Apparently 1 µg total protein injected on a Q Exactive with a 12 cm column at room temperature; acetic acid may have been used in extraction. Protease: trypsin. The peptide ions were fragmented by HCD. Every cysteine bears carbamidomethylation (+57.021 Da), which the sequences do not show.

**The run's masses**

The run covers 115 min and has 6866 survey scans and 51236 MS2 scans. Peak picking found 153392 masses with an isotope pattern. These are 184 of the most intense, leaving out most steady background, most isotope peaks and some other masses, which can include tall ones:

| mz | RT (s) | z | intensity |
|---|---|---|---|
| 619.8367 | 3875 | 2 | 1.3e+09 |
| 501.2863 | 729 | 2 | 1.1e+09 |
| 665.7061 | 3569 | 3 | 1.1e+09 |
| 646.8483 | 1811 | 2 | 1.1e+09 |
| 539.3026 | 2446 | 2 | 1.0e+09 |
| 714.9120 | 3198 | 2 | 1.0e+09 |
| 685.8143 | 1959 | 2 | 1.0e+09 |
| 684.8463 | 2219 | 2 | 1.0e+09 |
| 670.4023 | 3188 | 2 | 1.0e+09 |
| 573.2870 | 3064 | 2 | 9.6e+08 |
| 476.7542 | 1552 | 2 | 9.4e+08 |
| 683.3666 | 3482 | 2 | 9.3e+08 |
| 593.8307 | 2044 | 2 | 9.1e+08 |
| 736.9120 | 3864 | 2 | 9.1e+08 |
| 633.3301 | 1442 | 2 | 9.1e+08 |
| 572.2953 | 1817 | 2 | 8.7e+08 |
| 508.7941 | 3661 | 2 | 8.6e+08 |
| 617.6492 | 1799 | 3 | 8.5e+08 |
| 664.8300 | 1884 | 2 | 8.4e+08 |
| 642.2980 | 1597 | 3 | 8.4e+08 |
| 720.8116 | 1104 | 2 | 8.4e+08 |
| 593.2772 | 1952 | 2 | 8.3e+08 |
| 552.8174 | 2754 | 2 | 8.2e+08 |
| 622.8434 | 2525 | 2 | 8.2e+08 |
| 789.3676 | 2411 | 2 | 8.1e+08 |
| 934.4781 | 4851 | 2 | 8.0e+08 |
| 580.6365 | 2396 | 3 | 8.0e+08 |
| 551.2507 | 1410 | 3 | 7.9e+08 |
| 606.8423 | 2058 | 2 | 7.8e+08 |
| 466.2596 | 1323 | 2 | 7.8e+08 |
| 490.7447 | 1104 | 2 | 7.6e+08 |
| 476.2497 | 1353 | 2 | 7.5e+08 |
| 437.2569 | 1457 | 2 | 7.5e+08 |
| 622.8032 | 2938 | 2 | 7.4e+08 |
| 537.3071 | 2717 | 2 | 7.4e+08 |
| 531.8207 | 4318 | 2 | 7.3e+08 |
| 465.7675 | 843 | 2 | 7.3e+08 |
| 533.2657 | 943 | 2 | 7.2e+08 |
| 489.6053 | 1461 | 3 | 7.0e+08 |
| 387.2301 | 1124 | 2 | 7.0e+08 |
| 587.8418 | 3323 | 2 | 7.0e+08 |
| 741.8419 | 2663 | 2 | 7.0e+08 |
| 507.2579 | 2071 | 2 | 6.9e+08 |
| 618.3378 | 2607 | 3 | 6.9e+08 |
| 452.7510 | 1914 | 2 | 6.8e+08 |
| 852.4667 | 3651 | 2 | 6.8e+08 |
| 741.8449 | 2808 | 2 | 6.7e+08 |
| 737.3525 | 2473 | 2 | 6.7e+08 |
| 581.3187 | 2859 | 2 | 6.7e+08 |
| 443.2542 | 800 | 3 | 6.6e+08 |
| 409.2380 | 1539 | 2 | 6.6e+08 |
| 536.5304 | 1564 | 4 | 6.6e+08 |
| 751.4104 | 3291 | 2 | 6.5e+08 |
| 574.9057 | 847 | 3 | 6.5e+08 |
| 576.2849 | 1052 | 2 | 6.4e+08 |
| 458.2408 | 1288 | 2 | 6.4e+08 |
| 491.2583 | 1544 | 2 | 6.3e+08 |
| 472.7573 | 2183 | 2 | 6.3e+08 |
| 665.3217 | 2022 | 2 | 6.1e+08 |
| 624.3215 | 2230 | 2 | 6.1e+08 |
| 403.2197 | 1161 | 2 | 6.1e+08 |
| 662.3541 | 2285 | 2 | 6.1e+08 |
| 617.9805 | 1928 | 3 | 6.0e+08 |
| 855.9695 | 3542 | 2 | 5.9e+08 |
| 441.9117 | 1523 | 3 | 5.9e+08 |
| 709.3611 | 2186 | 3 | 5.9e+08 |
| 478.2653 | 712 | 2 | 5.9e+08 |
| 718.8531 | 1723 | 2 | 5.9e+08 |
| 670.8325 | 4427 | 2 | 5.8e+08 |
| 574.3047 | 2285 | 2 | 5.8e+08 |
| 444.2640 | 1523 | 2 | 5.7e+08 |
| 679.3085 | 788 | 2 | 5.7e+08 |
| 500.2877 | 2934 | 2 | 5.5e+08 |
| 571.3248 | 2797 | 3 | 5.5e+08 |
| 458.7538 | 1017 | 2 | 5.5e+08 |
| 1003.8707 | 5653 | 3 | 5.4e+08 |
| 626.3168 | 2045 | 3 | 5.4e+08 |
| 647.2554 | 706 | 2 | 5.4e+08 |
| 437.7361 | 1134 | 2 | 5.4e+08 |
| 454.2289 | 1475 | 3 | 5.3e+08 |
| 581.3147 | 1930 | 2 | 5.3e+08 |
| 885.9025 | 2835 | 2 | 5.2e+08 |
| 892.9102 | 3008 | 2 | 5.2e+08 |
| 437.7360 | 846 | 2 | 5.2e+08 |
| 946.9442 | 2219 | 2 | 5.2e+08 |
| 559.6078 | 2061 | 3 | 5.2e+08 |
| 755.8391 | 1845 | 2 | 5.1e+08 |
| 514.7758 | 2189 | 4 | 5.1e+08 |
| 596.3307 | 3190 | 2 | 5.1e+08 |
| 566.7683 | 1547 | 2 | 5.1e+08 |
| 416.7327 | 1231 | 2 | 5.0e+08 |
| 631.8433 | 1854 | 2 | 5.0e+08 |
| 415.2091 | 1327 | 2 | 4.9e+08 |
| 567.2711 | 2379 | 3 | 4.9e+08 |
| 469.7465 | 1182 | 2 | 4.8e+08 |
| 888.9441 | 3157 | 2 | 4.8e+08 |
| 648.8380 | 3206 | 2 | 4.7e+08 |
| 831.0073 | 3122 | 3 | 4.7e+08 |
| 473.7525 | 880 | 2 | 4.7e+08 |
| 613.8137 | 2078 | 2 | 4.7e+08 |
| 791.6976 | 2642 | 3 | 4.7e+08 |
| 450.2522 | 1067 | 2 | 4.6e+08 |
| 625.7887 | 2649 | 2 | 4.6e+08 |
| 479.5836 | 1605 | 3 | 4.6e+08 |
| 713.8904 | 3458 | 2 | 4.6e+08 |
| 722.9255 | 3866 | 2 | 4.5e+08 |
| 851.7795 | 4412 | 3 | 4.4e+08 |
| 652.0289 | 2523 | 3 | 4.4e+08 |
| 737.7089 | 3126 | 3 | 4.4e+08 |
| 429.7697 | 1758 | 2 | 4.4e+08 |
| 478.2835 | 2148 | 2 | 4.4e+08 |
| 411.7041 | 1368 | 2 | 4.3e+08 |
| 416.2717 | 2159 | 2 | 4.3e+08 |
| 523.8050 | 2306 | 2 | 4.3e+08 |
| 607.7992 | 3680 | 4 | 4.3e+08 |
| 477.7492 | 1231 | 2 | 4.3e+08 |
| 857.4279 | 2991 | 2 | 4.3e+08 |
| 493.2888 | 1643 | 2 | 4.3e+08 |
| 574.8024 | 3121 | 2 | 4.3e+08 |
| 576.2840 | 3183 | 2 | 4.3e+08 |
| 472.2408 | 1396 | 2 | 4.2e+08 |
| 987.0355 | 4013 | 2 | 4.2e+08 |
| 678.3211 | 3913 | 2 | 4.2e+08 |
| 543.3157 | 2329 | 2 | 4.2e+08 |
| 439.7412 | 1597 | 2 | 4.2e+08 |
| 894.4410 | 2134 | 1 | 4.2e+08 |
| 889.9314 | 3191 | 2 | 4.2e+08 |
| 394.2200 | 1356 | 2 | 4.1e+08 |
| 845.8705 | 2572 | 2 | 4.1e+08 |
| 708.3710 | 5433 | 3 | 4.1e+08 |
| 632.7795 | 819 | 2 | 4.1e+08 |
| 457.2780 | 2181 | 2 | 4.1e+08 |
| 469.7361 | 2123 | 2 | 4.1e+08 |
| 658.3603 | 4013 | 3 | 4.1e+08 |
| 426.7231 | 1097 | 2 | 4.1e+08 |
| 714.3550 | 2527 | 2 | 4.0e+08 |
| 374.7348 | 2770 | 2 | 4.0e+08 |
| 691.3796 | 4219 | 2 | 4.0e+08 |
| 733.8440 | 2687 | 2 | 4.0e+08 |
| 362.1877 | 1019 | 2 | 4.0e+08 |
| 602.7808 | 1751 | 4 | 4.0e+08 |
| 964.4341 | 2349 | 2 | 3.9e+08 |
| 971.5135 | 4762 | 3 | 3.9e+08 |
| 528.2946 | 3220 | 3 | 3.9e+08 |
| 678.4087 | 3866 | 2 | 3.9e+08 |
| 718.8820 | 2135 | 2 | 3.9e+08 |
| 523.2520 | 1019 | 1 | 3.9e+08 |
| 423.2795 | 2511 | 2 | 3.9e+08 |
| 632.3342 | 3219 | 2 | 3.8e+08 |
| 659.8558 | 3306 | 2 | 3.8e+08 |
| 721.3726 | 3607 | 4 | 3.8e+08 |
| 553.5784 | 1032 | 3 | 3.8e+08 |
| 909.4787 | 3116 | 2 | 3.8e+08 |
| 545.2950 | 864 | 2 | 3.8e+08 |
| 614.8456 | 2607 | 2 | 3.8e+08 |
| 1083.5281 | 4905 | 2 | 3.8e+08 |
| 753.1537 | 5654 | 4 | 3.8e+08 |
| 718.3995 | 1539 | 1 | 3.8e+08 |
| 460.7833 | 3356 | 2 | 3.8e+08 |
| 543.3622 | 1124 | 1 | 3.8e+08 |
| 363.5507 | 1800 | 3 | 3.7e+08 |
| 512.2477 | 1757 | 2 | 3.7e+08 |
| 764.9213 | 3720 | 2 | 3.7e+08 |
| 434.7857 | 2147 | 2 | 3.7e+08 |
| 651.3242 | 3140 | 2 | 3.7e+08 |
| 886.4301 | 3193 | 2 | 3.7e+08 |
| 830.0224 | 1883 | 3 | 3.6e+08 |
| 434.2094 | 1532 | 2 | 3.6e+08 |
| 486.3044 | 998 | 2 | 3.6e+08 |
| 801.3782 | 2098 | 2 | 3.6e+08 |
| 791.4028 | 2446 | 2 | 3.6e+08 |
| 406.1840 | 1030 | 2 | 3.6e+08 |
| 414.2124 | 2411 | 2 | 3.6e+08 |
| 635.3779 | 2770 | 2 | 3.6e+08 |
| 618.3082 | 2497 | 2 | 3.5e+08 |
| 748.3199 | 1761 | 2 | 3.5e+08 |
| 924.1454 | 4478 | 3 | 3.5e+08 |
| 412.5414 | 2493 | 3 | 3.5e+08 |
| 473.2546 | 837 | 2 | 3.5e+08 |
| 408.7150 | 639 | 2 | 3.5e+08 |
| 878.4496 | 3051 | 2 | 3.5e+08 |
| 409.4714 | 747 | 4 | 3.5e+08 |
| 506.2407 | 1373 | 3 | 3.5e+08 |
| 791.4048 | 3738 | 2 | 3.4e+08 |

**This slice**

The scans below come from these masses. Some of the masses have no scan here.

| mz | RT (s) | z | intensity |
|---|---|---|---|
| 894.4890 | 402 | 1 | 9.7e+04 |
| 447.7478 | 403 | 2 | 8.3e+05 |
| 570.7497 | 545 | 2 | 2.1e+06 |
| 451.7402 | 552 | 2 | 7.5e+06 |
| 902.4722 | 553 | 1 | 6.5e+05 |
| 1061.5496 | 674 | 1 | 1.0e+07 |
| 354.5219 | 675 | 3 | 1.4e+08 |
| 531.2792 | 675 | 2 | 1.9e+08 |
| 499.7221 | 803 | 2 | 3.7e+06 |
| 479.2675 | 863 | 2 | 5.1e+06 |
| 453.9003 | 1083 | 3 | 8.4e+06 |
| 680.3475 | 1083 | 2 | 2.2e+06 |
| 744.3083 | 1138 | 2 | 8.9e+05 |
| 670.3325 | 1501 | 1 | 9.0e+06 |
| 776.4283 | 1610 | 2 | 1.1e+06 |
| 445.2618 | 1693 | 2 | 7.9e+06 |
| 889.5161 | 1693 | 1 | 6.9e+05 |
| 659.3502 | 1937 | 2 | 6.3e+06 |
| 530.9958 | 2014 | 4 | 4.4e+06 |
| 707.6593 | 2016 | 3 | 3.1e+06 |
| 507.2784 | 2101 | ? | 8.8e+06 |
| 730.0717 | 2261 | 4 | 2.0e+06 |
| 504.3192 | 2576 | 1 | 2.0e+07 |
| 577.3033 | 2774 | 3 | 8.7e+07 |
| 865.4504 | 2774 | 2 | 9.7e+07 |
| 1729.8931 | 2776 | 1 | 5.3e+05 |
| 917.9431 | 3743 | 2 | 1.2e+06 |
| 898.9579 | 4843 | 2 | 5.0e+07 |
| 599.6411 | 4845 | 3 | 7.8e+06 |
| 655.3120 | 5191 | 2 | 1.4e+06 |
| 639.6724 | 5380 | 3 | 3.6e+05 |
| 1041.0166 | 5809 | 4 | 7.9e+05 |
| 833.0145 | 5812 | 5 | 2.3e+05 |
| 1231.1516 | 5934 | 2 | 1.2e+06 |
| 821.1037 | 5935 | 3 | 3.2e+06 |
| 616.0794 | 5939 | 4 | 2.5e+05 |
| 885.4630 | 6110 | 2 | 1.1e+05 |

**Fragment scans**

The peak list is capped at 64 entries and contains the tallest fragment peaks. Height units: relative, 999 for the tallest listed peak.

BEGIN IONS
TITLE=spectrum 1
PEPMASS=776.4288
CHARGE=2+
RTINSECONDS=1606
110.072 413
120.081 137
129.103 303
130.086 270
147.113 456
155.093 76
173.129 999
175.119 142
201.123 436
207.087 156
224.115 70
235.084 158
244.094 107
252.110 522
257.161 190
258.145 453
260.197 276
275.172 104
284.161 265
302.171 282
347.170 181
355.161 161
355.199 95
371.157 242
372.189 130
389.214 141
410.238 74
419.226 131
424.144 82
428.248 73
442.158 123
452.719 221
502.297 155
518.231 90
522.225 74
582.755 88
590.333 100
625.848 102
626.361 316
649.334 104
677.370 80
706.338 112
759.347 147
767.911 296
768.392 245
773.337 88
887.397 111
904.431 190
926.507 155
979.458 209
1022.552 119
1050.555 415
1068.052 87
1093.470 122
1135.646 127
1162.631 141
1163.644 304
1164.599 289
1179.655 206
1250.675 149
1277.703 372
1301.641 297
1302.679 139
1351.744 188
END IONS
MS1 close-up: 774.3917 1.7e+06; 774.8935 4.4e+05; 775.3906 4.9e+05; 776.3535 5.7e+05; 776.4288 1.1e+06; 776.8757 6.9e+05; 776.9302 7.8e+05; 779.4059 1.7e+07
What each peak is:
147.113: y1 +K
275.172: y2 +Q
389.214: y3 +N
502.297: y4 +L
926.507: y8
1179.655: y10 +PR
590.333: y10++
1250.675: y11 +A
625.848: y11++
1351.744: y12 +T
201.123: b2 +SI
302.171: b3 +T
626.361: b6 +APR
1050.555: b10
1163.644: b11 +L
1277.703: b12 +N
129.103: y1-H2O
130.086: y1-NH3
257.161: y2-H2O
258.145: y2-NH3
372.189: y3-NH3
1162.631: y10-NH3
284.161: b3-H2O
355.199: b4-H2O
173.129: a2
1135.646: a11
767.911: precursor-NH3++
Suggested sequence: SITAPRPPTELNQK, probability 0.99

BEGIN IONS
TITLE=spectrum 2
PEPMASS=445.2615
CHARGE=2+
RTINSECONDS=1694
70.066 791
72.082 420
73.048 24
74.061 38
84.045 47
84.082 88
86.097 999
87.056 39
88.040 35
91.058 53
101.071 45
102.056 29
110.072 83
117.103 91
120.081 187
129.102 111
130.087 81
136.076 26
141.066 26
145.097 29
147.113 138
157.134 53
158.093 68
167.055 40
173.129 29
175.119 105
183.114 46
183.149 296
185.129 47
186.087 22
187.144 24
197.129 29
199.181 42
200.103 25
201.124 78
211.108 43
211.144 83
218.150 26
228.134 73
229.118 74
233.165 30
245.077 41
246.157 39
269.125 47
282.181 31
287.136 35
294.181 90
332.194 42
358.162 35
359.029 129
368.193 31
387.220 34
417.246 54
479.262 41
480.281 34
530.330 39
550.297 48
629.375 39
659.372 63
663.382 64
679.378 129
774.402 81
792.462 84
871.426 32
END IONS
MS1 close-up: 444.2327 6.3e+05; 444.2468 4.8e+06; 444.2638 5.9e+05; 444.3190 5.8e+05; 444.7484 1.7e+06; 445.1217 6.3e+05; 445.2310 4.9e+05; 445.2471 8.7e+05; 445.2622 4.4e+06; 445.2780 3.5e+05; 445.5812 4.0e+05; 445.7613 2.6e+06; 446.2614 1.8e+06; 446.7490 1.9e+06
What each peak is:
147.113: y1 +K
294.181: y2 +F
480.281: y4 +SV
679.378: y6 +AQ
792.462: y7 +L
211.144: b2 +PL
282.181: b3 +A
129.102: y1-H2O
130.087: y1-NH3
479.262: b5-H2O
183.149: a2
157.134: int. LA-CO
185.129: int. LA
200.103: int. AQ
269.125: int. AQS-H2O
287.136: int. AQS
70.066: P immonium
72.082: V immonium
84.045: Q-NH3 immonium
84.082: K-NH3 immonium
86.097: L/I immonium
101.071: Q immonium
120.081: F immonium
Suggested sequence: PLAQSVFK, probability 0.98

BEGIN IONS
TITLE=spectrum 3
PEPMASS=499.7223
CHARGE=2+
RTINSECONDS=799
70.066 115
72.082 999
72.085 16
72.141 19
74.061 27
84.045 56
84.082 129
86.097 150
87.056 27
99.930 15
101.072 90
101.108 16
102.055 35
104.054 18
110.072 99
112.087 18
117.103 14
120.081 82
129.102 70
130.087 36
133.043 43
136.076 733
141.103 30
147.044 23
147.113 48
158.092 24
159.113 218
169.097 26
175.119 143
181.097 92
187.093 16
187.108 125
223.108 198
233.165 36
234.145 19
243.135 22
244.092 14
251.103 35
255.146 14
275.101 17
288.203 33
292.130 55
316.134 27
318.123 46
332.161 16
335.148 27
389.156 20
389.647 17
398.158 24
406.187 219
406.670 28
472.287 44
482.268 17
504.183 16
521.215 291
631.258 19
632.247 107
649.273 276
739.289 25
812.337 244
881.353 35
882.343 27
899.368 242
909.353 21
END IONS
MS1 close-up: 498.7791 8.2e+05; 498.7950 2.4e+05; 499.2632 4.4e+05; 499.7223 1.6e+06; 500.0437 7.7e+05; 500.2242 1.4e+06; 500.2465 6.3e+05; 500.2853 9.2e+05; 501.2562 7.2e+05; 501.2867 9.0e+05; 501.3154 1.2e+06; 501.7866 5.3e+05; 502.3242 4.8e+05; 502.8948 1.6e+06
What each peak is:
175.119: y1 +R
335.148: y2 +C
406.187: y3 +A
521.215: y4 +D
649.273: y5 +Q
812.337: y6 +Y
406.670: y6++
899.368: y7 +S
187.108: b2 +VS
158.092: y1-NH3
318.123: y2-NH3
504.183: y4-NH3
631.258: y5-H2O
632.247: y5-NH3
316.134: y5-H2O++
398.158: y6-NH3++
881.353: y7-H2O
882.343: y7-NH3
169.097: b2-H2O
332.161: b3-H2O
159.113: a2
223.108: int. SY-CO
244.092: int. QD
251.103: int. SY
292.130: int. YQ
72.082: V immonium
84.045: Q-NH3 immonium
101.072: Q immonium
112.087: R-NH3 immonium
133.043: C(cam) immonium
136.076: Y immonium
Suggested sequence: VSYQDACR, probability 0.99

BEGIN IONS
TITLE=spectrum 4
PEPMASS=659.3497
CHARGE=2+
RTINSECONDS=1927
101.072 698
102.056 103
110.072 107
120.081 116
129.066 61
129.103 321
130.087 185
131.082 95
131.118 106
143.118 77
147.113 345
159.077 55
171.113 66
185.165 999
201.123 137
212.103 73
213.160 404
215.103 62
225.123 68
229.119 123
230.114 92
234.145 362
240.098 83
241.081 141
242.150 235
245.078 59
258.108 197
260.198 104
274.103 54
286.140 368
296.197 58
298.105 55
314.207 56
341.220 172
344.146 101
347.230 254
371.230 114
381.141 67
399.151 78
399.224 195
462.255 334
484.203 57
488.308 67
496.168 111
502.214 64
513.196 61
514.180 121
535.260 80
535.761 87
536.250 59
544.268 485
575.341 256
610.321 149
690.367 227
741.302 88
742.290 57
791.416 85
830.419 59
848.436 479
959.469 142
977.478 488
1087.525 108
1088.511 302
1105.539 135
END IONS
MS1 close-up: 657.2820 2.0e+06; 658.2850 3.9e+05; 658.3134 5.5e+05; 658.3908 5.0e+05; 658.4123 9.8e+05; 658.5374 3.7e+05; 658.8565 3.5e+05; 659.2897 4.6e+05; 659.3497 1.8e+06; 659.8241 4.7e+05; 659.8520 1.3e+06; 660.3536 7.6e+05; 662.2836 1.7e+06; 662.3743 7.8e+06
What each peak is:
147.113: y1 +K
234.145: y2 +S
347.230: y3 +L
462.255: y4 +D
575.341: y5 +I
690.367: y6 +D
791.416: y7 +T
848.436: y8 +G
977.478: y9 +E
1105.539: y10 +Q
213.160: b2 +VL
341.220: b3 +Q
129.103: y1-H2O
130.087: y1-NH3
830.419: y8-H2O
959.469: y9-H2O
1087.525: y10-H2O
1088.511: y10-NH3
544.268: y10-H2O++
610.321: b6-H2O
185.165: a2
131.082: int. GT-CO
159.077: int. GT
201.123: int. LS
229.119: int. DI
230.114: int. QE-CO
240.098: int. QE-H2O
242.150: int. LQ
258.108: int. QE
274.103: int. GTD
344.146: int. DID
101.072: Q immonium
102.056: E immonium
Suggested sequence: VLQEGTDIDLSK, probability 0.99

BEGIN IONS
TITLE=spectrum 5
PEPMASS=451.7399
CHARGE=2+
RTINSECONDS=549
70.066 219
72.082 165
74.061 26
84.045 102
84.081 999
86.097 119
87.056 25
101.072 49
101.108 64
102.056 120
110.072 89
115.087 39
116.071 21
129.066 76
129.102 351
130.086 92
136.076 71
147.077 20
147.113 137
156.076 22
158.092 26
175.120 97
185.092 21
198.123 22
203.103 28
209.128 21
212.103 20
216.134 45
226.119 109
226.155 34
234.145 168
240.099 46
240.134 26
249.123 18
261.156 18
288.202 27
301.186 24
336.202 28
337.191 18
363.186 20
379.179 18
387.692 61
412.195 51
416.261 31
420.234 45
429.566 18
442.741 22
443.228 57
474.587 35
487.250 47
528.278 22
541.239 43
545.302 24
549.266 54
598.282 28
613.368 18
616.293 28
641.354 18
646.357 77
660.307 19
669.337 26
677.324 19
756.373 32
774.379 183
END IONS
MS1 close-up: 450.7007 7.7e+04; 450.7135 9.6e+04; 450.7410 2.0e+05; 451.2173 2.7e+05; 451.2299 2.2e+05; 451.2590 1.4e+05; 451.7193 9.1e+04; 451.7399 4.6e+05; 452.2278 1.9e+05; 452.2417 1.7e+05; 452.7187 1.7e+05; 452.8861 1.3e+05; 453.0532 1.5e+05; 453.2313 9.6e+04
What each peak is:
147.113: y1 +K
234.145: y2 +S
363.186: y3 +E
549.266: y4 +W
677.324: y5 +Q
774.379: y6 +P
387.692: y6++
226.155: b2 +KP
669.337: b5 +QWE
756.373: b6 +S
129.102: y1-H2O
130.086: y1-NH3
216.134: y2-H2O
379.179: y6-NH3++
209.128: b2-NH3
336.202: b3-H2O
337.191: b3-NH3
101.108: a1
443.228: precursor-NH3++
412.195: int. PQW
541.239: int. PQWE
70.066: P immonium
84.045: E-H2O immonium
84.081: K-NH3 immonium
101.072: Q immonium
102.056: E immonium
Suggested sequence: KPQWESK, probability 0.99

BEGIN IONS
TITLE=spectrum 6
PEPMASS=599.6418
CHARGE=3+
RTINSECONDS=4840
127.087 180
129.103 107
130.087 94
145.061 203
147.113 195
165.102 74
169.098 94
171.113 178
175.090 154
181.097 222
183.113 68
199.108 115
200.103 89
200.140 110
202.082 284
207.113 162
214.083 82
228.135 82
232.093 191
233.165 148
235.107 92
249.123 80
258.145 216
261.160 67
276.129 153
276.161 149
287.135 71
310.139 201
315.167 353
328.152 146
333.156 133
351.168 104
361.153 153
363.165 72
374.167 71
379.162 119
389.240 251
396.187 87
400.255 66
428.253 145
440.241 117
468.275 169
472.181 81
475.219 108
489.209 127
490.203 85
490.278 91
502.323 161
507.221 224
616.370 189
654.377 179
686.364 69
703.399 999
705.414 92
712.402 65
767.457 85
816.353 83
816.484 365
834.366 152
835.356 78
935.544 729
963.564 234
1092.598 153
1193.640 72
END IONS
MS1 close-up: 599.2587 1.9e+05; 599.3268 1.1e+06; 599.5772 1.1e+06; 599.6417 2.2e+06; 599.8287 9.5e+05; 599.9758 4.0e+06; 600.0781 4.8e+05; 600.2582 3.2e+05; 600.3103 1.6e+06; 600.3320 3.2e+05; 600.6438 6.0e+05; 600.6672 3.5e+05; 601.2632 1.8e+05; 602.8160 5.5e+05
What each peak is:
147.113: y1 +K
389.240: y3 +LE
502.323: y4 +L
616.370: y5 +N
703.399: y6 +S
816.484: y7 +L
963.564: y8 +F
1092.598: y9 +E
1193.640: y10 +T
145.061: b2 +SG
232.093: b3 +S
379.162: b4 +F
507.221: b5 +Q
834.366: b8 +PTE
129.103: y1-H2O
130.087: y1-NH3
258.145: y2-H2O
214.083: b3-H2O
361.153: b4-H2O
489.209: b5-H2O
816.353: b8-H2O
351.168: a4
171.113: int. PT-CO
181.097: int. PT-H2O
199.108: int. PT
200.140: int. NL-CO
202.082: int. SN
207.113: int. SF-CO
228.135: int. NL
233.165: int. FL-CO
235.107: int. SF
261.160: int. FL
310.139: int. PTE-H2O
315.167: int. LSN
328.152: int. PTE
363.165: int. SFQ
428.253: int. LSNL
475.219: int. PTEF
Suggested sequence: SGSFQPTEFLSNLLEK, probability 0.99

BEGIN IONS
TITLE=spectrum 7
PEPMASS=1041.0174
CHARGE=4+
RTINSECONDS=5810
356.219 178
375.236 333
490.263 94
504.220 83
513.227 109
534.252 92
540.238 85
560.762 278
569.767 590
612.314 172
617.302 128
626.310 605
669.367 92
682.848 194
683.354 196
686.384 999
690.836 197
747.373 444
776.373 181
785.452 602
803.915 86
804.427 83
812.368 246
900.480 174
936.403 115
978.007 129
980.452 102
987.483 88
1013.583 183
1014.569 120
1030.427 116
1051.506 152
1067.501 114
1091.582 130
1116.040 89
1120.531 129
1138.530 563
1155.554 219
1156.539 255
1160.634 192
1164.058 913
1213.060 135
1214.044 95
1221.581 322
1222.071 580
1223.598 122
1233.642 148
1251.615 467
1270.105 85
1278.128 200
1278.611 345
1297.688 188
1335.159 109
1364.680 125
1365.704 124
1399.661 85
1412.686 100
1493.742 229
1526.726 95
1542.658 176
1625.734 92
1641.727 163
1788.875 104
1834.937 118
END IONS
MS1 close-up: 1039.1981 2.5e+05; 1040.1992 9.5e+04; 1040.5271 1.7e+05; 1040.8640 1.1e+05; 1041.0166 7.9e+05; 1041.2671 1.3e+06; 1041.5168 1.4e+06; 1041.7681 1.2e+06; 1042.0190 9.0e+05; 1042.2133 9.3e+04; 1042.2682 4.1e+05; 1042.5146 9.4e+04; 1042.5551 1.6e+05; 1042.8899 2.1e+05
What each peak is:
375.236: y3 +LSR
490.263: y4 +D
686.384: y6 +PV
785.452: y7 +V
900.480: y8 +D
1160.634: y10 +FL
1297.688: y11 +H
1164.058: y20++
776.373: y20+++
1221.581: y21++ +D
812.368: b9
980.452: b11 +PA
1067.501: b12 +S
534.252: b12++
1138.530: b13 +A
569.767: b13++
1251.615: b14 +L
626.310: b14++
682.848: b15++ +L
1493.742: b16 +E
747.373: b16++
803.915: b17++ +L
1834.937: b19 +LD
1213.060: y21-NH3++
560.762: b13-H2O++
617.302: b14-H2O++
356.219: int. LLE
683.354: b15++ iso1
Suggested sequence: IGGAGFHGDPASALLELLDPEQNANFNDHFLDVPVDLSR, probability 0.99

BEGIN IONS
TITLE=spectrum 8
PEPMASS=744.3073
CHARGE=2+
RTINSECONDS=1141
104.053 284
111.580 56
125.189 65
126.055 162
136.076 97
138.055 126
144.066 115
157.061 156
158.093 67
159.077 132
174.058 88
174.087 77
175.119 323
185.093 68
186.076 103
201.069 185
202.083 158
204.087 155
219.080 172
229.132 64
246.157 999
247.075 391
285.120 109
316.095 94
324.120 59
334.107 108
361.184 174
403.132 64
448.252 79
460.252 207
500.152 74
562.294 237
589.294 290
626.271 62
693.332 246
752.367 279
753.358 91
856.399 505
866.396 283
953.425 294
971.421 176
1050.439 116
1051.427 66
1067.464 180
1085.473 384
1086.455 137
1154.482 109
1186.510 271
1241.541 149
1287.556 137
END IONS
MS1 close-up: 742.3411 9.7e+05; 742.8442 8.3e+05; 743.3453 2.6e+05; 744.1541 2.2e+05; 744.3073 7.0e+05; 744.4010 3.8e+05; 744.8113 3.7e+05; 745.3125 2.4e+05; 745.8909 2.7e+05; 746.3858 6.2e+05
What each peak is:
175.119: y1 +R
246.157: y2 +A
361.184: y3 +D
460.252: y4 +V
589.294: y5 +E
866.396: y7 +NY
953.425: y8 +S
1241.541: y11 +SSN
247.075: b2 +MD
334.107: b3 +S
158.093: y1-NH3
229.132: y2-NH3
316.095: b3-H2O
403.132: b4-H2O
219.080: a2
104.053: M immonium
136.076: Y immonium
Suggested sequence: MDSSNSNYEVDAR, probability 0.99
Likely also present: NSTTNDYMNTTAR, 2+, precursor 744.83. Ions: b2 202.083, y4 448.252, y5 562.294, y6 693.332, y7 856.399, y8 971.421, y9 1085.473, y10 1186.510

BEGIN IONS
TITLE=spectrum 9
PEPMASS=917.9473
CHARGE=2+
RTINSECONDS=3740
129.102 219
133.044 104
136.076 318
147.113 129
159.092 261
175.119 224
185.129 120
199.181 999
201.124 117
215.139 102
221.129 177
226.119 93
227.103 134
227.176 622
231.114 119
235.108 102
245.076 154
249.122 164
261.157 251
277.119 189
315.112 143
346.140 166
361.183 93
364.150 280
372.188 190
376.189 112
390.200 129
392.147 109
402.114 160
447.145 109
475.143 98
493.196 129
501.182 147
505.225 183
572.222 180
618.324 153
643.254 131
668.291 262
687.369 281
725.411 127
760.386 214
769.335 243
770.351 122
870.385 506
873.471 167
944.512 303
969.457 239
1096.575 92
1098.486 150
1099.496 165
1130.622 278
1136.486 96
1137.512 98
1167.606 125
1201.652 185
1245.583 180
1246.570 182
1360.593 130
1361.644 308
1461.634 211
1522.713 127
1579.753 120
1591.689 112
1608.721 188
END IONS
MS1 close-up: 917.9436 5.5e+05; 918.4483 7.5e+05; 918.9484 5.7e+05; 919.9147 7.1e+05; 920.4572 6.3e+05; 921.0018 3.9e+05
What each peak is:
147.113: y1 +K
261.157: y2 +N
390.200: y3 +E
505.225: y4 +D
668.291: y5 +Y
769.335: y6 +T
870.385: y7 +T
969.457: y8 +V
1098.486: y9 +E
1245.583: y10 +F
1360.593: y11 +D
1461.634: y12 +T
1608.721: y13 +F
227.176: b2 +II
1167.606: b10
129.102: y1-H2O
372.188: y3-H2O
1591.689: y13-NH3
199.181: a2
201.124: int. VT
221.129: int. FT-CO
231.114: int. FT-H2O
245.076: int. DE
249.122: int. FT
277.119: int. FE
346.140: int. FTD-H2O
364.150: int. FTD
376.189: int. FEV
392.147: int. DFE
493.196: int. TDFE
136.076: Y immonium
1099.496: y9 iso1
Suggested sequence: IIFTDFEVTTYDENK, probability 0.99

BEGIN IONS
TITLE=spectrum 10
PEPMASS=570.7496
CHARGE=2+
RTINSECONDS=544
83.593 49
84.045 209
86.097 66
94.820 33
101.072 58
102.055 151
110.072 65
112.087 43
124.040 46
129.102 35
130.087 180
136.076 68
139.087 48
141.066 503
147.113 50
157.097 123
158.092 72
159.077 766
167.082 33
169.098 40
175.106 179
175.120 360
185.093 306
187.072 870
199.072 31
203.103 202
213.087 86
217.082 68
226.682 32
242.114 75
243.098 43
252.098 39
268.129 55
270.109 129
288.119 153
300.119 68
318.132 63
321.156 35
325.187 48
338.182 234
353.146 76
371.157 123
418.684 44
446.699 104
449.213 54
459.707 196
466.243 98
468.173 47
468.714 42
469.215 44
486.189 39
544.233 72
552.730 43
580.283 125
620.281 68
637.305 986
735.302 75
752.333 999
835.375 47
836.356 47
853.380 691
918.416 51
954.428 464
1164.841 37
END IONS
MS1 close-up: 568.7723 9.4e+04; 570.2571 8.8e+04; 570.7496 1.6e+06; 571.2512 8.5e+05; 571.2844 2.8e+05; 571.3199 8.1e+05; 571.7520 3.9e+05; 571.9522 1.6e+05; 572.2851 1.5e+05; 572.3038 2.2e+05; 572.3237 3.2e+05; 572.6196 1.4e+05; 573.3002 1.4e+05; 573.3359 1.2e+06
What each peak is:
175.120: y1 +R
338.182: y2 +Y
466.243: y3 +Q
580.283: y4 +N
637.305: y5 +G
752.333: y6 +D
853.380: y7 +T
954.428: y8 +T
187.072: b2 +GE
288.119: b3 +T
158.092: y1-NH3
321.156: y2-NH3
449.213: y3-NH3
620.281: y5-NH3
735.302: y6-NH3
835.375: y7-H2O
836.356: y7-NH3
418.684: y7-NH3++
468.714: y8-H2O++
270.109: b3-H2O
371.157: b4-H2O
486.189: b5-H2O
159.077: a2
175.106: int. TT-CO
185.093: int. TT-H2O
199.072: int. TD-H2O
203.103: int. TT
217.082: int. TD
300.119: int. TTD-H2O
318.132: int. TTD
84.045: E-H2O immonium
101.072: Q immonium
102.055: E immonium
112.087: R-NH3 immonium
136.076: Y immonium
469.215: y8-H2O++ iso1
Suggested sequence: GETTDGNQYR, probability 0.99

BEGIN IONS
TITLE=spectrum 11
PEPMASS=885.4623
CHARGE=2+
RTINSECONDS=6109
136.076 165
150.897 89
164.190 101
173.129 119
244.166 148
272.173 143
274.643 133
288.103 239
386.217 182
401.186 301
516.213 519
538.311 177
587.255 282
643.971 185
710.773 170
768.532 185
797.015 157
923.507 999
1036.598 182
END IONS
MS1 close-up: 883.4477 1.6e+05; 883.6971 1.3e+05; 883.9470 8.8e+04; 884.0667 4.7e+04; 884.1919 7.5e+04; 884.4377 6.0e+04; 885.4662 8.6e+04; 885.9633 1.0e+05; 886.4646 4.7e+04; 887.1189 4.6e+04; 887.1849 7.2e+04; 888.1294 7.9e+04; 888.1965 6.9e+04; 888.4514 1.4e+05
What each peak is:
386.217: y3 +PNR
923.507: y8
1036.598: y9 +L
288.103: b2 +(ac)-MN
401.186: b3 +L
516.213: b4 +D
587.255: b5 +A
Suggested sequence: (ac)-MNLDAFLPPMLVPNR, probability 0.99

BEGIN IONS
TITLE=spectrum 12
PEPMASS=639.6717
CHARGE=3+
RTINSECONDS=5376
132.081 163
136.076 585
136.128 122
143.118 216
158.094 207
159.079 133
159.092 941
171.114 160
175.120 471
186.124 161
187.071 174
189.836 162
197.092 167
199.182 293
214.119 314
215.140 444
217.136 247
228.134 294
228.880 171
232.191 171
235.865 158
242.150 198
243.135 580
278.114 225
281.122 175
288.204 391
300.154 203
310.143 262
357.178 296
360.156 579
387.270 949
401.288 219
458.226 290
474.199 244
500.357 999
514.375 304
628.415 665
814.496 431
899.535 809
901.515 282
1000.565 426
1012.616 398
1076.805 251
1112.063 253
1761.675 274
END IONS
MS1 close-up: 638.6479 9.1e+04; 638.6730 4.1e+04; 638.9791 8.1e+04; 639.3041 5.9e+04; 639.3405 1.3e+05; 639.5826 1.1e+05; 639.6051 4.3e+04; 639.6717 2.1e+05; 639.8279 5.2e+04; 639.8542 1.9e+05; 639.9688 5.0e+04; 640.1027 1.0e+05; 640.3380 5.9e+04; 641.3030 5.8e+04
What each peak is: none made
Suggested sequence: unidentified

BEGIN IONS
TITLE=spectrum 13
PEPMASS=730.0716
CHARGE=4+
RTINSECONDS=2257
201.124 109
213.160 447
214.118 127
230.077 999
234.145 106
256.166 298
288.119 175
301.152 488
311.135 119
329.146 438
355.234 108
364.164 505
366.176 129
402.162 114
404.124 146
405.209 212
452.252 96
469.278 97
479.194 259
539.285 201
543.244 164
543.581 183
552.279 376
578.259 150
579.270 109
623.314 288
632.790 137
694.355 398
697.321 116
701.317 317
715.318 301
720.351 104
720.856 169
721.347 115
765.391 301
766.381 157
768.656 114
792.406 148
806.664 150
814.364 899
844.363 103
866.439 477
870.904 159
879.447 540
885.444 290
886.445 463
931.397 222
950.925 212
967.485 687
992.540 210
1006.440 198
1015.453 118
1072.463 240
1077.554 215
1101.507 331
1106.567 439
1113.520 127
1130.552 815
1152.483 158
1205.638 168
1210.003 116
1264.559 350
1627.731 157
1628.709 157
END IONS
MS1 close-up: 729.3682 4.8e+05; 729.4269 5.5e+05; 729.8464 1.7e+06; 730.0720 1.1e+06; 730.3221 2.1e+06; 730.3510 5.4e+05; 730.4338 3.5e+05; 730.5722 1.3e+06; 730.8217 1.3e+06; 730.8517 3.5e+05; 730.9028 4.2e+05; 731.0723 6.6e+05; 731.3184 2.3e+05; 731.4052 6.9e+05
What each peak is:
364.164: y3 +GCK
479.194: y4 +D
578.259: y5 +V
715.318: y6 +H
844.363: y7 +E
931.397: y8 +S
311.135: y8+++
1101.507: y10 +GL
1264.559: y11 +Y
632.790: y11++
701.317: y12++ +H
1627.731: y14 +PE
814.364: y14++
543.244: y14+++
870.904: y15++ +L
950.925: y16++ +C
1072.463: y18++ +DQ
1152.483: y19++ +C
768.656: y19+++
806.664: y20+++ +N
213.160: b2 +LV
697.321: y6-H2O
1006.440: y17-NH3++
288.119: int. TGE
366.176: int. EHV
402.162: int. TGEN
404.124: int. ENC
543.581: y14+++ iso1
Suggested sequence: LVTGENCDQCLPEHYGLSEHVDGCK, probability 0.99
Likely also present: AAIVNISSTAASVEK, 2+, precursor 730.90. Ions: b3 256.166, b4 355.234, b5 469.278, y8 792.406, y9 879.447, y11 1106.567, y12 1205.638

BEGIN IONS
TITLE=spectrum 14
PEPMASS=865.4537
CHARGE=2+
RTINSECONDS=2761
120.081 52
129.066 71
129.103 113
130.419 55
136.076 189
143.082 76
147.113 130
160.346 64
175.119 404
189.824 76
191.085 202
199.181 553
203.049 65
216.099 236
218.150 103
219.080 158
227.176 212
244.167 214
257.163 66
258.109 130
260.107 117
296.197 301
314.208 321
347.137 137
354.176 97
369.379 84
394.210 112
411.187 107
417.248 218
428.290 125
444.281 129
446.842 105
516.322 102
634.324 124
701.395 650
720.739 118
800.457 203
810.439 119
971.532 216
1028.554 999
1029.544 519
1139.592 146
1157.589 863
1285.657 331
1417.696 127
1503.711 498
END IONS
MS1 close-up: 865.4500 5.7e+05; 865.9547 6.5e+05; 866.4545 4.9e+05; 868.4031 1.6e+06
What each peak is:
175.119: y1 +R
417.248: y3 +LE
516.322: y4 +V
701.395: y6 +GQ
800.457: y7 +V
971.532: y9 +GN
1028.554: y10 +G
1157.589: y11 +E
1285.657: y12 +Q
1503.711: y14 +SM
227.176: b2 +II
314.208: b3 +S
1139.592: y11-H2O
634.324: y12-H2O++
296.197: b3-H2O
199.181: a2
191.085: int. SM-CO
219.080: int. SM
258.109: int. QE
260.107: int. MQ
347.137: int. SMQ
Suggested sequence: IISMQEGGNVGQVLER, probability 0.99

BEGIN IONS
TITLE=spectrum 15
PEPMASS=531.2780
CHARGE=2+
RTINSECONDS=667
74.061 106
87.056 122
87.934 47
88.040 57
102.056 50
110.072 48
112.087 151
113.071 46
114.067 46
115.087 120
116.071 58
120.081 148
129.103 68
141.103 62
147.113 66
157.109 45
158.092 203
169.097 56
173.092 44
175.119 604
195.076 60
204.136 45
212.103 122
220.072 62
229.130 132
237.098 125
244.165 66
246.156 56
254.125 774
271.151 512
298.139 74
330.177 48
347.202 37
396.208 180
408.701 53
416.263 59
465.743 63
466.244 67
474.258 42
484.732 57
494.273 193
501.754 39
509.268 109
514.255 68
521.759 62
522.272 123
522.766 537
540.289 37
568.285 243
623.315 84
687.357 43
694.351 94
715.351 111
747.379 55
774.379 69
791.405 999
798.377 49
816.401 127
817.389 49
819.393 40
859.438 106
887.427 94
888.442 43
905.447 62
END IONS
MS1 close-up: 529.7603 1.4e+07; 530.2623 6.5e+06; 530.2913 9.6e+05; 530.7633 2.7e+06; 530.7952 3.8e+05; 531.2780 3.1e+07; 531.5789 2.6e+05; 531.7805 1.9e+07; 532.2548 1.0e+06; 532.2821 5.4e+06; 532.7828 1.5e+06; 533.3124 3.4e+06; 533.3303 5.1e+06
What each peak is:
175.119: y1 +R
246.156: y2 +A
347.202: y3 +T
494.273: y4 +F
623.315: y5 +E
694.351: y6 +A
791.405: y7 +P
396.208: y7++
474.258: y8++ +R
271.151: b2 +NR
568.285: b5 +PAE
715.351: b6 +F
816.401: b7 +T
408.701: b7++
157.109: y1-H2O
158.092: y1-NH3
229.130: y2-NH3
330.177: y3-NH3
774.379: y7-NH3
465.743: y8-NH3++
254.125: b2-NH3
87.056: a1
540.289: a5
687.357: a6
522.272: precursor-H2O++
522.766: precursor-NH3++
141.103: int. PA-CO
169.097: int. PA
173.092: int. TA
298.139: int. PAE
74.061: T immonium
102.056: E immonium
112.087: R-NH3 immonium
120.081: F immonium
466.244: y8-NH3++ iso1
Suggested sequence: NRPAEFTAR, probability 0.99

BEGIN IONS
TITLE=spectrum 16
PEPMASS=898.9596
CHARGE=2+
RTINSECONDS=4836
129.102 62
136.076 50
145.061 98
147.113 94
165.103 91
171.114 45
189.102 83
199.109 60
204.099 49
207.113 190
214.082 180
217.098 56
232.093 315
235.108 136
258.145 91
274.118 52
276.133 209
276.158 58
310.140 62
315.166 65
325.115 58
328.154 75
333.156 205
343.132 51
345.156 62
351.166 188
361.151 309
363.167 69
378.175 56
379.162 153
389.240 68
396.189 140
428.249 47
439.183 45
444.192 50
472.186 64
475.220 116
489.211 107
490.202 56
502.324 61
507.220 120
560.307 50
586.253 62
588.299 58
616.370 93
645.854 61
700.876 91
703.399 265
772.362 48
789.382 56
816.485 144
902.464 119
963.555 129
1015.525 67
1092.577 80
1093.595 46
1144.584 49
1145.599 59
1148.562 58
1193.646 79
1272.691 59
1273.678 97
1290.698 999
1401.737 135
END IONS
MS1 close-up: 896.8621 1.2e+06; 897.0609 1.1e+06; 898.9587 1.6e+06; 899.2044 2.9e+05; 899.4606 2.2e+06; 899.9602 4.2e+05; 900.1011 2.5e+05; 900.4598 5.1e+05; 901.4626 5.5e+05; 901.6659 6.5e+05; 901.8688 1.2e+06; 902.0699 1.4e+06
The same neutral mass as scan 6, at another charge and at about the same time. The peaks in common include that scan's y1, y3, y4, y5, y6, y7, y8 and y10.
What each peak is:
147.113: y1 +K
276.158: y2 +E
389.240: y3 +L
502.324: y4 +L
616.370: y5 +N
703.399: y6 +S
816.485: y7 +L
963.555: y8 +F
1193.646: y10 +TE
1290.698: y11 +P
645.854: y11++
145.061: b2 +SG
232.093: b3 +S
379.162: b4 +F
507.220: b5 +Q
129.102: y1-H2O
258.145: y2-H2O
1272.691: y11-H2O
1273.678: y11-NH3
1401.737: y12-NH3
700.876: y12-H2O++
214.082: b3-H2O
361.151: b4-H2O
489.211: b5-H2O
204.099: a3
351.166: a4
171.114: int. PT-CO
199.109: int. PT
207.113: int. SF-CO
217.098: int. SF-H2O
235.108: int. SF
276.133: int. FQ
310.140: int. PTE-H2O
315.166: int. LSN
328.154: int. PTE
345.156: int. SFQ-H2O
363.167: int. SFQ
428.249: int. LSNL
475.220: int. PTEF
Suggested sequence: SGSFQPTEFLSNLLEK, probability 0.99

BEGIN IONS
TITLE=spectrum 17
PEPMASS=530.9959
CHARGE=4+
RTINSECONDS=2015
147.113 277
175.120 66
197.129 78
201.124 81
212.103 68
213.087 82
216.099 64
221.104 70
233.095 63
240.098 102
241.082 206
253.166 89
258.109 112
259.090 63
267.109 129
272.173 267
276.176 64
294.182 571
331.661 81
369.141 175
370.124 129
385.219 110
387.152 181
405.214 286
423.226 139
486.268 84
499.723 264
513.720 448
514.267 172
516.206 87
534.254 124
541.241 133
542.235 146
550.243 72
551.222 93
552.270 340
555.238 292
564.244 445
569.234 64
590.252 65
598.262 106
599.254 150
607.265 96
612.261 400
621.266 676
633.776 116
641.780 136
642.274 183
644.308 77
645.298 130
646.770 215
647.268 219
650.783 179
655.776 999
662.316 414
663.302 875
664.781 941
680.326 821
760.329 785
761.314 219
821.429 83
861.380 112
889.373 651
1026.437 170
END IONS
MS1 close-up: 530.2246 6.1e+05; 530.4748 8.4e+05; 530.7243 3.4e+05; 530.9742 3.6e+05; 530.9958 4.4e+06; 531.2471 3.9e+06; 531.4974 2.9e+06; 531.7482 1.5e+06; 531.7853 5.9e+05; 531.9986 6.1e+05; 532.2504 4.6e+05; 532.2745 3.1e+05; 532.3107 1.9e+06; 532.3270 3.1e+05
What each peak is:
147.113: y1 +K
294.182: y2 +F
423.226: y3 +E
552.270: y4 +E
680.326: y5 +Q
385.219: b3 +LRD
514.267: b4 +E
645.298: b5 +M
760.329: b6 +D
889.373: b7 +E
1026.437: b8 +H
513.720: b8++
564.244: b9++ +T
621.266: b10++ +N
664.781: b11++ +S
405.214: y3-H2O
534.254: y4-H2O
662.316: y5-H2O
663.302: y5-NH3
331.661: y5-H2O++
253.166: b2-NH3
555.238: b9-H2O++
612.261: b10-H2O++
655.776: b11-H2O++
486.268: a4
861.380: a7
201.124: int. SI
216.099: int. TN
240.098: int. QE-H2O
258.109: int. QE
267.109: int. EH
369.141: int. QEE-H2O
387.152: int. QEE
Suggested sequence: LRDEMDEHTNSIQEEFK, probability 0.99

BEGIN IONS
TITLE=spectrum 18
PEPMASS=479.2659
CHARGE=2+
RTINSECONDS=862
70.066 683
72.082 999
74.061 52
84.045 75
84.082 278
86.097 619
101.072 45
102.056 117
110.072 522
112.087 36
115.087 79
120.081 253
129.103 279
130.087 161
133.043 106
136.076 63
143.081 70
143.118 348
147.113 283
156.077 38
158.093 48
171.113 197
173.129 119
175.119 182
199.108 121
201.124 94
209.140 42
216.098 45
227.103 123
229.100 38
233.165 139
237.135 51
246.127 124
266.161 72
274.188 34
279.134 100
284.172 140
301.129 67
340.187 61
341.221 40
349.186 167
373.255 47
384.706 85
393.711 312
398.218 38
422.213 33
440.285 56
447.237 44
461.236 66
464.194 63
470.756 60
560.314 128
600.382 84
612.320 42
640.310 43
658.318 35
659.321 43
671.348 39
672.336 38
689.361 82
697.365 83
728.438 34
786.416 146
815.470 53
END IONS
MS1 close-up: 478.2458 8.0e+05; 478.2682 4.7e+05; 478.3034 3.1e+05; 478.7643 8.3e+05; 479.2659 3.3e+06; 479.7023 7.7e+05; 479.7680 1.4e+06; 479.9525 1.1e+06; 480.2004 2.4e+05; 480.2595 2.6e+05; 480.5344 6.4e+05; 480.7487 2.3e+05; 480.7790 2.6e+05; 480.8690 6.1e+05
What each peak is:
147.113: y1 +K
284.172: y2 +H
447.237: y3 +Y
689.361: y5 +EL
786.416: y6 +P
393.711: y6++
171.113: b2 +VA
129.103: y1-H2O
130.087: y1-NH3
266.161: y2-H2O
671.348: y5-H2O
672.336: y5-NH3
384.706: y6-H2O++
143.118: a2
199.108: int. PE-CO
227.103: int. PE
301.129: int. YH
340.187: int. PEL
640.310: int. PELYH
70.066: P immonium
72.082: V immonium
84.045: E-H2O immonium
84.082: K-NH3 immonium
86.097: L/I immonium
102.056: E immonium
110.072: H immonium
136.076: Y immonium
Suggested sequence: VAPELYHK with an M+1 precursor, probability 0.90

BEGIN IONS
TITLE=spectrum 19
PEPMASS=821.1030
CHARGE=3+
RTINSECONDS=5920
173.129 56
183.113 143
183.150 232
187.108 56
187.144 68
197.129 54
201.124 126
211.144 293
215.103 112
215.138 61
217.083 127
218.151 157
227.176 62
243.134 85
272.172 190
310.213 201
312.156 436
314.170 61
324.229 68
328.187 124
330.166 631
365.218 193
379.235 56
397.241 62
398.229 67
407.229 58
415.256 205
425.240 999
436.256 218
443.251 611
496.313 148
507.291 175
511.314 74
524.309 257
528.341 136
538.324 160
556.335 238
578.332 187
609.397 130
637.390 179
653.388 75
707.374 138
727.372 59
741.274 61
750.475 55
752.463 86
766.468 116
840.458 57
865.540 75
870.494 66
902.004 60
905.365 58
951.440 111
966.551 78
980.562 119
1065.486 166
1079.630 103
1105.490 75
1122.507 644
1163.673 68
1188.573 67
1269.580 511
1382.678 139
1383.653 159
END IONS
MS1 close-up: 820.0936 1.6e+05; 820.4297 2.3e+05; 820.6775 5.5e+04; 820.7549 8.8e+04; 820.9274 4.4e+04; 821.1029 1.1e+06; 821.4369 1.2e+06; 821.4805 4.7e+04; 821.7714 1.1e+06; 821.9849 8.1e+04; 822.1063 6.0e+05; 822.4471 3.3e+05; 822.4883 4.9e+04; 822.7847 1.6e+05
What each peak is:
218.151: y2 +AK
365.218: y3 +F
183.113: y3++
436.256: y4 +A
507.291: y5 +A
578.332: y6 +A
707.374: y7 +E
951.440: y9 +ED
1065.486: y10 +N
1122.507: y11 +G
1269.580: y12 +F
201.124: b2 +LS
330.166: b3 +E
443.251: b4 +I
556.335: b5 +I
653.388: b6 +P
766.468: b7 +L
865.540: b8 +V
980.562: b9 +D
1079.630: b10 +V
1105.490: y11-NH3
312.156: b3-H2O
425.240: b4-H2O
538.324: b5-H2O
173.129: a2
415.256: a4
528.341: a5
183.150: int. IP-CO
187.108: int. VD-CO
211.144: int. IP
215.103: int. VD
215.138: int. EI-CO
217.083: int. SE
227.176: int. II
243.134: int. EI
310.213: int. PLV
314.170: int. VDV
324.229: int. IIP
328.187: int. LVD
524.309: int. PLVDV
637.390: int. PLVDVL
Suggested sequence: LSEIIPLVDVLFGNEDEAAAFAK, probability 0.99

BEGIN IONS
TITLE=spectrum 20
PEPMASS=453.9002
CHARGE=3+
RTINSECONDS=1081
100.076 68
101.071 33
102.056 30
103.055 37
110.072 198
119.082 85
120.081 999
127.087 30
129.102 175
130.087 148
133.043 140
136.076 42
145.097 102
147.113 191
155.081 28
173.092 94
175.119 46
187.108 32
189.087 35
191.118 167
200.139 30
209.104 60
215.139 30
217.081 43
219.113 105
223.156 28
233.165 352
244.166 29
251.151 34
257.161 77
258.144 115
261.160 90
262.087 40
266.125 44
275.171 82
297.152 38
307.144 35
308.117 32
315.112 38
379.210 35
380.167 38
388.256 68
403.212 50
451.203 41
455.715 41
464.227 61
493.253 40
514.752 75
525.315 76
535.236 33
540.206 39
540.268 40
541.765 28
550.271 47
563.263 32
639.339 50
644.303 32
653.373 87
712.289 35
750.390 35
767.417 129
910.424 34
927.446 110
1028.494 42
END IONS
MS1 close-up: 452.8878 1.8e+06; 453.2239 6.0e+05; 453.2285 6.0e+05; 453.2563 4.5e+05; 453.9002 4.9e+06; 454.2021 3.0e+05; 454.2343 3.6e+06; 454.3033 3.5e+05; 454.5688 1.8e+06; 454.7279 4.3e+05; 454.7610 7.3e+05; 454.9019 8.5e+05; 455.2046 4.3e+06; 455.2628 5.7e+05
What each peak is:
147.113: y1 +K
275.171: y2 +Q
388.256: y3 +I
525.315: y4 +H
653.373: y6 +GA
767.417: y7 +N
927.446: y8 +C
464.227: y8++
1028.494: y9 +T
514.752: y9++
550.271: y10++ +A
261.160: b2 +IF
129.102: y1-H2O
130.087: y1-NH3
257.161: y2-H2O
258.144: y2-NH3
750.390: y7-NH3
910.424: y8-NH3
455.715: y8-NH3++
233.165: a2
145.097: int. AT-CO
155.081: int. AT-H2O
173.092: int. AT
191.118: int. FA-CO
209.104: int. AH
219.113: int. FA
223.156: int. HI-CO
251.151: int. HI
262.087: int. TC
266.125: int. GAH
379.210: int. HIQ
380.167: int. NGAH
101.071: Q immonium
110.072: H immonium
120.081: F immonium
133.043: C(cam) immonium
Suggested sequence: IFATCNGAHIQK, probability 0.99

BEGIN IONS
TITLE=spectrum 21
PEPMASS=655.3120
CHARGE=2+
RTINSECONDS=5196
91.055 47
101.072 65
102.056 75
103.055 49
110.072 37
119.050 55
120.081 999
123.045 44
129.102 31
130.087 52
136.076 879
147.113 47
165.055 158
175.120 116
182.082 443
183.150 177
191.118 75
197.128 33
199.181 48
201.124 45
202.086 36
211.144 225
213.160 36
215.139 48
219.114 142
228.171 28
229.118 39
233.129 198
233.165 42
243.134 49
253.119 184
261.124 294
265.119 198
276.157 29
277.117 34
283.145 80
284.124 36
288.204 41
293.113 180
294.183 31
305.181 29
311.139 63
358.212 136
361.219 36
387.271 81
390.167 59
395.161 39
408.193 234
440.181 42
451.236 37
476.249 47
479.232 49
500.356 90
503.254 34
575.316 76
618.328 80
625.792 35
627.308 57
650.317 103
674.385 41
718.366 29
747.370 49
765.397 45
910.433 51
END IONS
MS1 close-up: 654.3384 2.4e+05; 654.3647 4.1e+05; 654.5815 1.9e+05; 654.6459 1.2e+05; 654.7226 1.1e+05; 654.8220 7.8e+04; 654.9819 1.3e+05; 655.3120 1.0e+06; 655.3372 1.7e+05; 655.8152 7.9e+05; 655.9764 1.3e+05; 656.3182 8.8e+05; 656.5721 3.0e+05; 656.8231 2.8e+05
What each peak is:
182.082: y1 +Y
253.119: y2 +A
293.113: b2 +YE
390.167: b3 +P
503.254: b4 +L
650.317: b5 +F
747.370: b6 +P
910.433: b7 +Y
265.119: a2
183.150: int. PL-CO
191.118: int. FA-CO
211.144: int. PL
219.114: int. FA
233.129: int. PY-CO
261.124: int. PY
283.145: int. YF-CO
311.139: int. YF
358.212: int. PLF
408.193: int. FPY
479.232: int. PYFA
618.328: int. PLFPY
765.397: int. PLFPYF
102.056: E immonium
120.081: F immonium
136.076: Y immonium
Suggested sequence: YEPLFPYFAY, probability 0.99

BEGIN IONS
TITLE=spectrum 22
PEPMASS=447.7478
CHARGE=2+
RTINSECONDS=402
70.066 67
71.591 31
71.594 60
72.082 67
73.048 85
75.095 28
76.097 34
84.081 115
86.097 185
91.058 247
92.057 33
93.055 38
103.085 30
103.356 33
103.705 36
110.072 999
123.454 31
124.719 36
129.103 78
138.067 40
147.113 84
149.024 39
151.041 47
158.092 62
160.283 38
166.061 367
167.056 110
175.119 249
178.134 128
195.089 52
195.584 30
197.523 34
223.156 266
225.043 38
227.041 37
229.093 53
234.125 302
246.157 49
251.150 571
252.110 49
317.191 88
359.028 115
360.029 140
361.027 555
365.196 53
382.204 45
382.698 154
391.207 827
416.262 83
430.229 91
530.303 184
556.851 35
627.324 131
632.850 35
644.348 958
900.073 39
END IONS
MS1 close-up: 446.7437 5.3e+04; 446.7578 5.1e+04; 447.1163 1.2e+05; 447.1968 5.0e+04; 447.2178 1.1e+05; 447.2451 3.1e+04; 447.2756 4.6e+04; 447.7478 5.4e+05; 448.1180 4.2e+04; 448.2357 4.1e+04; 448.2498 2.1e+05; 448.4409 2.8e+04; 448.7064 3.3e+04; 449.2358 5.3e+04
What each peak is:
175.119: y1 +R
246.157: y2 +A
317.191: y3 +A
416.262: y4 +V
530.303: y5 +N
644.348: y6 +N
391.207: y7++ +H
251.150: b2 +LH
365.196: b3 +N
158.092: y1-NH3
627.324: y6-NH3
382.698: y7-NH3++
223.156: a2
229.093: int. NN
252.110: int. HN
72.082: V immonium
86.097: L/I immonium
110.072: H immonium
Suggested sequence: LHNNVAAR, probability 0.90

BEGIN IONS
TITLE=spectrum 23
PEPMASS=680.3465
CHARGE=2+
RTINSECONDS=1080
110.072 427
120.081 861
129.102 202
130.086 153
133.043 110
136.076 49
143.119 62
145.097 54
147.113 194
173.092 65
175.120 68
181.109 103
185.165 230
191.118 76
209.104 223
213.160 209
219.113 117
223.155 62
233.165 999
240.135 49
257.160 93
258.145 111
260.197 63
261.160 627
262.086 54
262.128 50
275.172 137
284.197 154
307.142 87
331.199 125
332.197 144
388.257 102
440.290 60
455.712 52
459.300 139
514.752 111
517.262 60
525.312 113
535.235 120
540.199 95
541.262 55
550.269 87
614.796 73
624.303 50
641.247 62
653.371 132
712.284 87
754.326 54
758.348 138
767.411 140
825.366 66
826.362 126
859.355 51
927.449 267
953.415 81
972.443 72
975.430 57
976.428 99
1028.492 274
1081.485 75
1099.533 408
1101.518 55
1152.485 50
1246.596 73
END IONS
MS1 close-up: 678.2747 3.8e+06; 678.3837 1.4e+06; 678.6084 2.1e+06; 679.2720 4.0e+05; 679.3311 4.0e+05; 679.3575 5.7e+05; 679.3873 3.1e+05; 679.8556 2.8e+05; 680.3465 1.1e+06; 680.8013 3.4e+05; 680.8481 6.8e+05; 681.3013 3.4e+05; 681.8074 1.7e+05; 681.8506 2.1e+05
Same neutral mass as scan 20, at another charge and at about the same time. The peaks in common include scan 20's y3, y4, y6, y7, y8, y9, y9++ and y10++.
What each peak is:
147.113: y1 +K
275.172: y2 +Q
388.257: y3 +I
525.312: y4 +H
653.371: y6 +GA
767.411: y7 +N
927.449: y8 +C
1028.492: y9 +T
514.752: y9++
1099.533: y10 +A
550.269: y10++
1246.596: y11 +F
261.160: b2 +IF
332.197: b3 +A
972.443: b9
129.102: y1-H2O
130.086: y1-NH3
257.160: y2-H2O
258.145: y2-NH3
455.712: y8-NH3++
541.262: y10-H2O++
614.796: y11-H2O++
233.165: a2
145.097: int. AT-CO
173.092: int. AT
181.109: int. AH-CO
191.118: int. FA-CO
209.104: int. AH
219.113: int. FA
262.086: int. TC
110.072: H immonium
120.081: F immonium
133.043: C(cam) immonium
Suggested sequence: IFATCNGAHIQK, probability 0.99

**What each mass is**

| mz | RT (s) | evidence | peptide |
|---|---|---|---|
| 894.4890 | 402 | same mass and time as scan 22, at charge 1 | LHNNVAAR |
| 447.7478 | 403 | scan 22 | LHNNVAAR |
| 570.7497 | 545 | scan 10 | GETTDGNQYR |
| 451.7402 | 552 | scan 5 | KPQWESK |
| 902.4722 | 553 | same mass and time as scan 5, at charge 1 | KPQWESK |
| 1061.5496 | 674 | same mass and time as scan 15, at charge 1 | NRPAEFTAR |
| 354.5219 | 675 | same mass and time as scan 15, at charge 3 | NRPAEFTAR |
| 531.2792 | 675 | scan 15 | NRPAEFTAR |
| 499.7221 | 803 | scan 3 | VSYQDACR |
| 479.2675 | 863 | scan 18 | VAPELYHK with an M+1 precursor |
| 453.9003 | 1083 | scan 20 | IFATCNGAHIQK |
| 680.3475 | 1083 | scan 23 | IFATCNGAHIQK |
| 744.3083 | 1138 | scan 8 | MDSSNSNYEVDAR |
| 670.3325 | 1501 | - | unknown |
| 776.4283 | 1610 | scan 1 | SITAPRPPTELNQK |
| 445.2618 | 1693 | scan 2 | PLAQSVFK |
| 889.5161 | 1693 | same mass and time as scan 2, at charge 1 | PLAQSVFK |
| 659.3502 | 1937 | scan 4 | VLQEGTDIDLSK |
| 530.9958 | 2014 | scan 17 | LRDEMDEHTNSIQEEFK |
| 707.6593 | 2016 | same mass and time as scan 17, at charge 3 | LRDEMDEHTNSIQEEFK |
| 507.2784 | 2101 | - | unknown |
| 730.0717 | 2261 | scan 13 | LVTGENCDQCLPEHYGLSEHVDGCK |
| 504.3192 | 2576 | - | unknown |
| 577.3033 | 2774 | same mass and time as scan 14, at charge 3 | IISMQEGGNVGQVLER |
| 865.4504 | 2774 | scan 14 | IISMQEGGNVGQVLER |
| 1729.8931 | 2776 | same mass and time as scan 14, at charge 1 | IISMQEGGNVGQVLER |
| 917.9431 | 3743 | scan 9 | IIFTDFEVTTYDENK |
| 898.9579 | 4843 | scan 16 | SGSFQPTEFLSNLLEK |
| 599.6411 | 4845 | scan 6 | SGSFQPTEFLSNLLEK |
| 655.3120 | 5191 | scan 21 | YEPLFPYFAY |
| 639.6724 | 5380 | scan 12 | unknown |
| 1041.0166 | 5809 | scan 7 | IGGAGFHGDPASALLELLDPEQNANFNDHFLDVPVDLSR |
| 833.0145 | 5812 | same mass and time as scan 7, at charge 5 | IGGAGFHGDPASALLELLDPEQNANFNDHFLDVPVDLSR |
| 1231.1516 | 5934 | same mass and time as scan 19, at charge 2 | LSEIIPLVDVLFGNEDEAAAFAK |
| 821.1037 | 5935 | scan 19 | LSEIIPLVDVLFGNEDEAAAFAK |
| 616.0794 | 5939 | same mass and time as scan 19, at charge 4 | LSEIIPLVDVLFGNEDEAAAFAK |
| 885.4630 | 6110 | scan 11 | (ac)-MNLDAFLPPMLVPNR |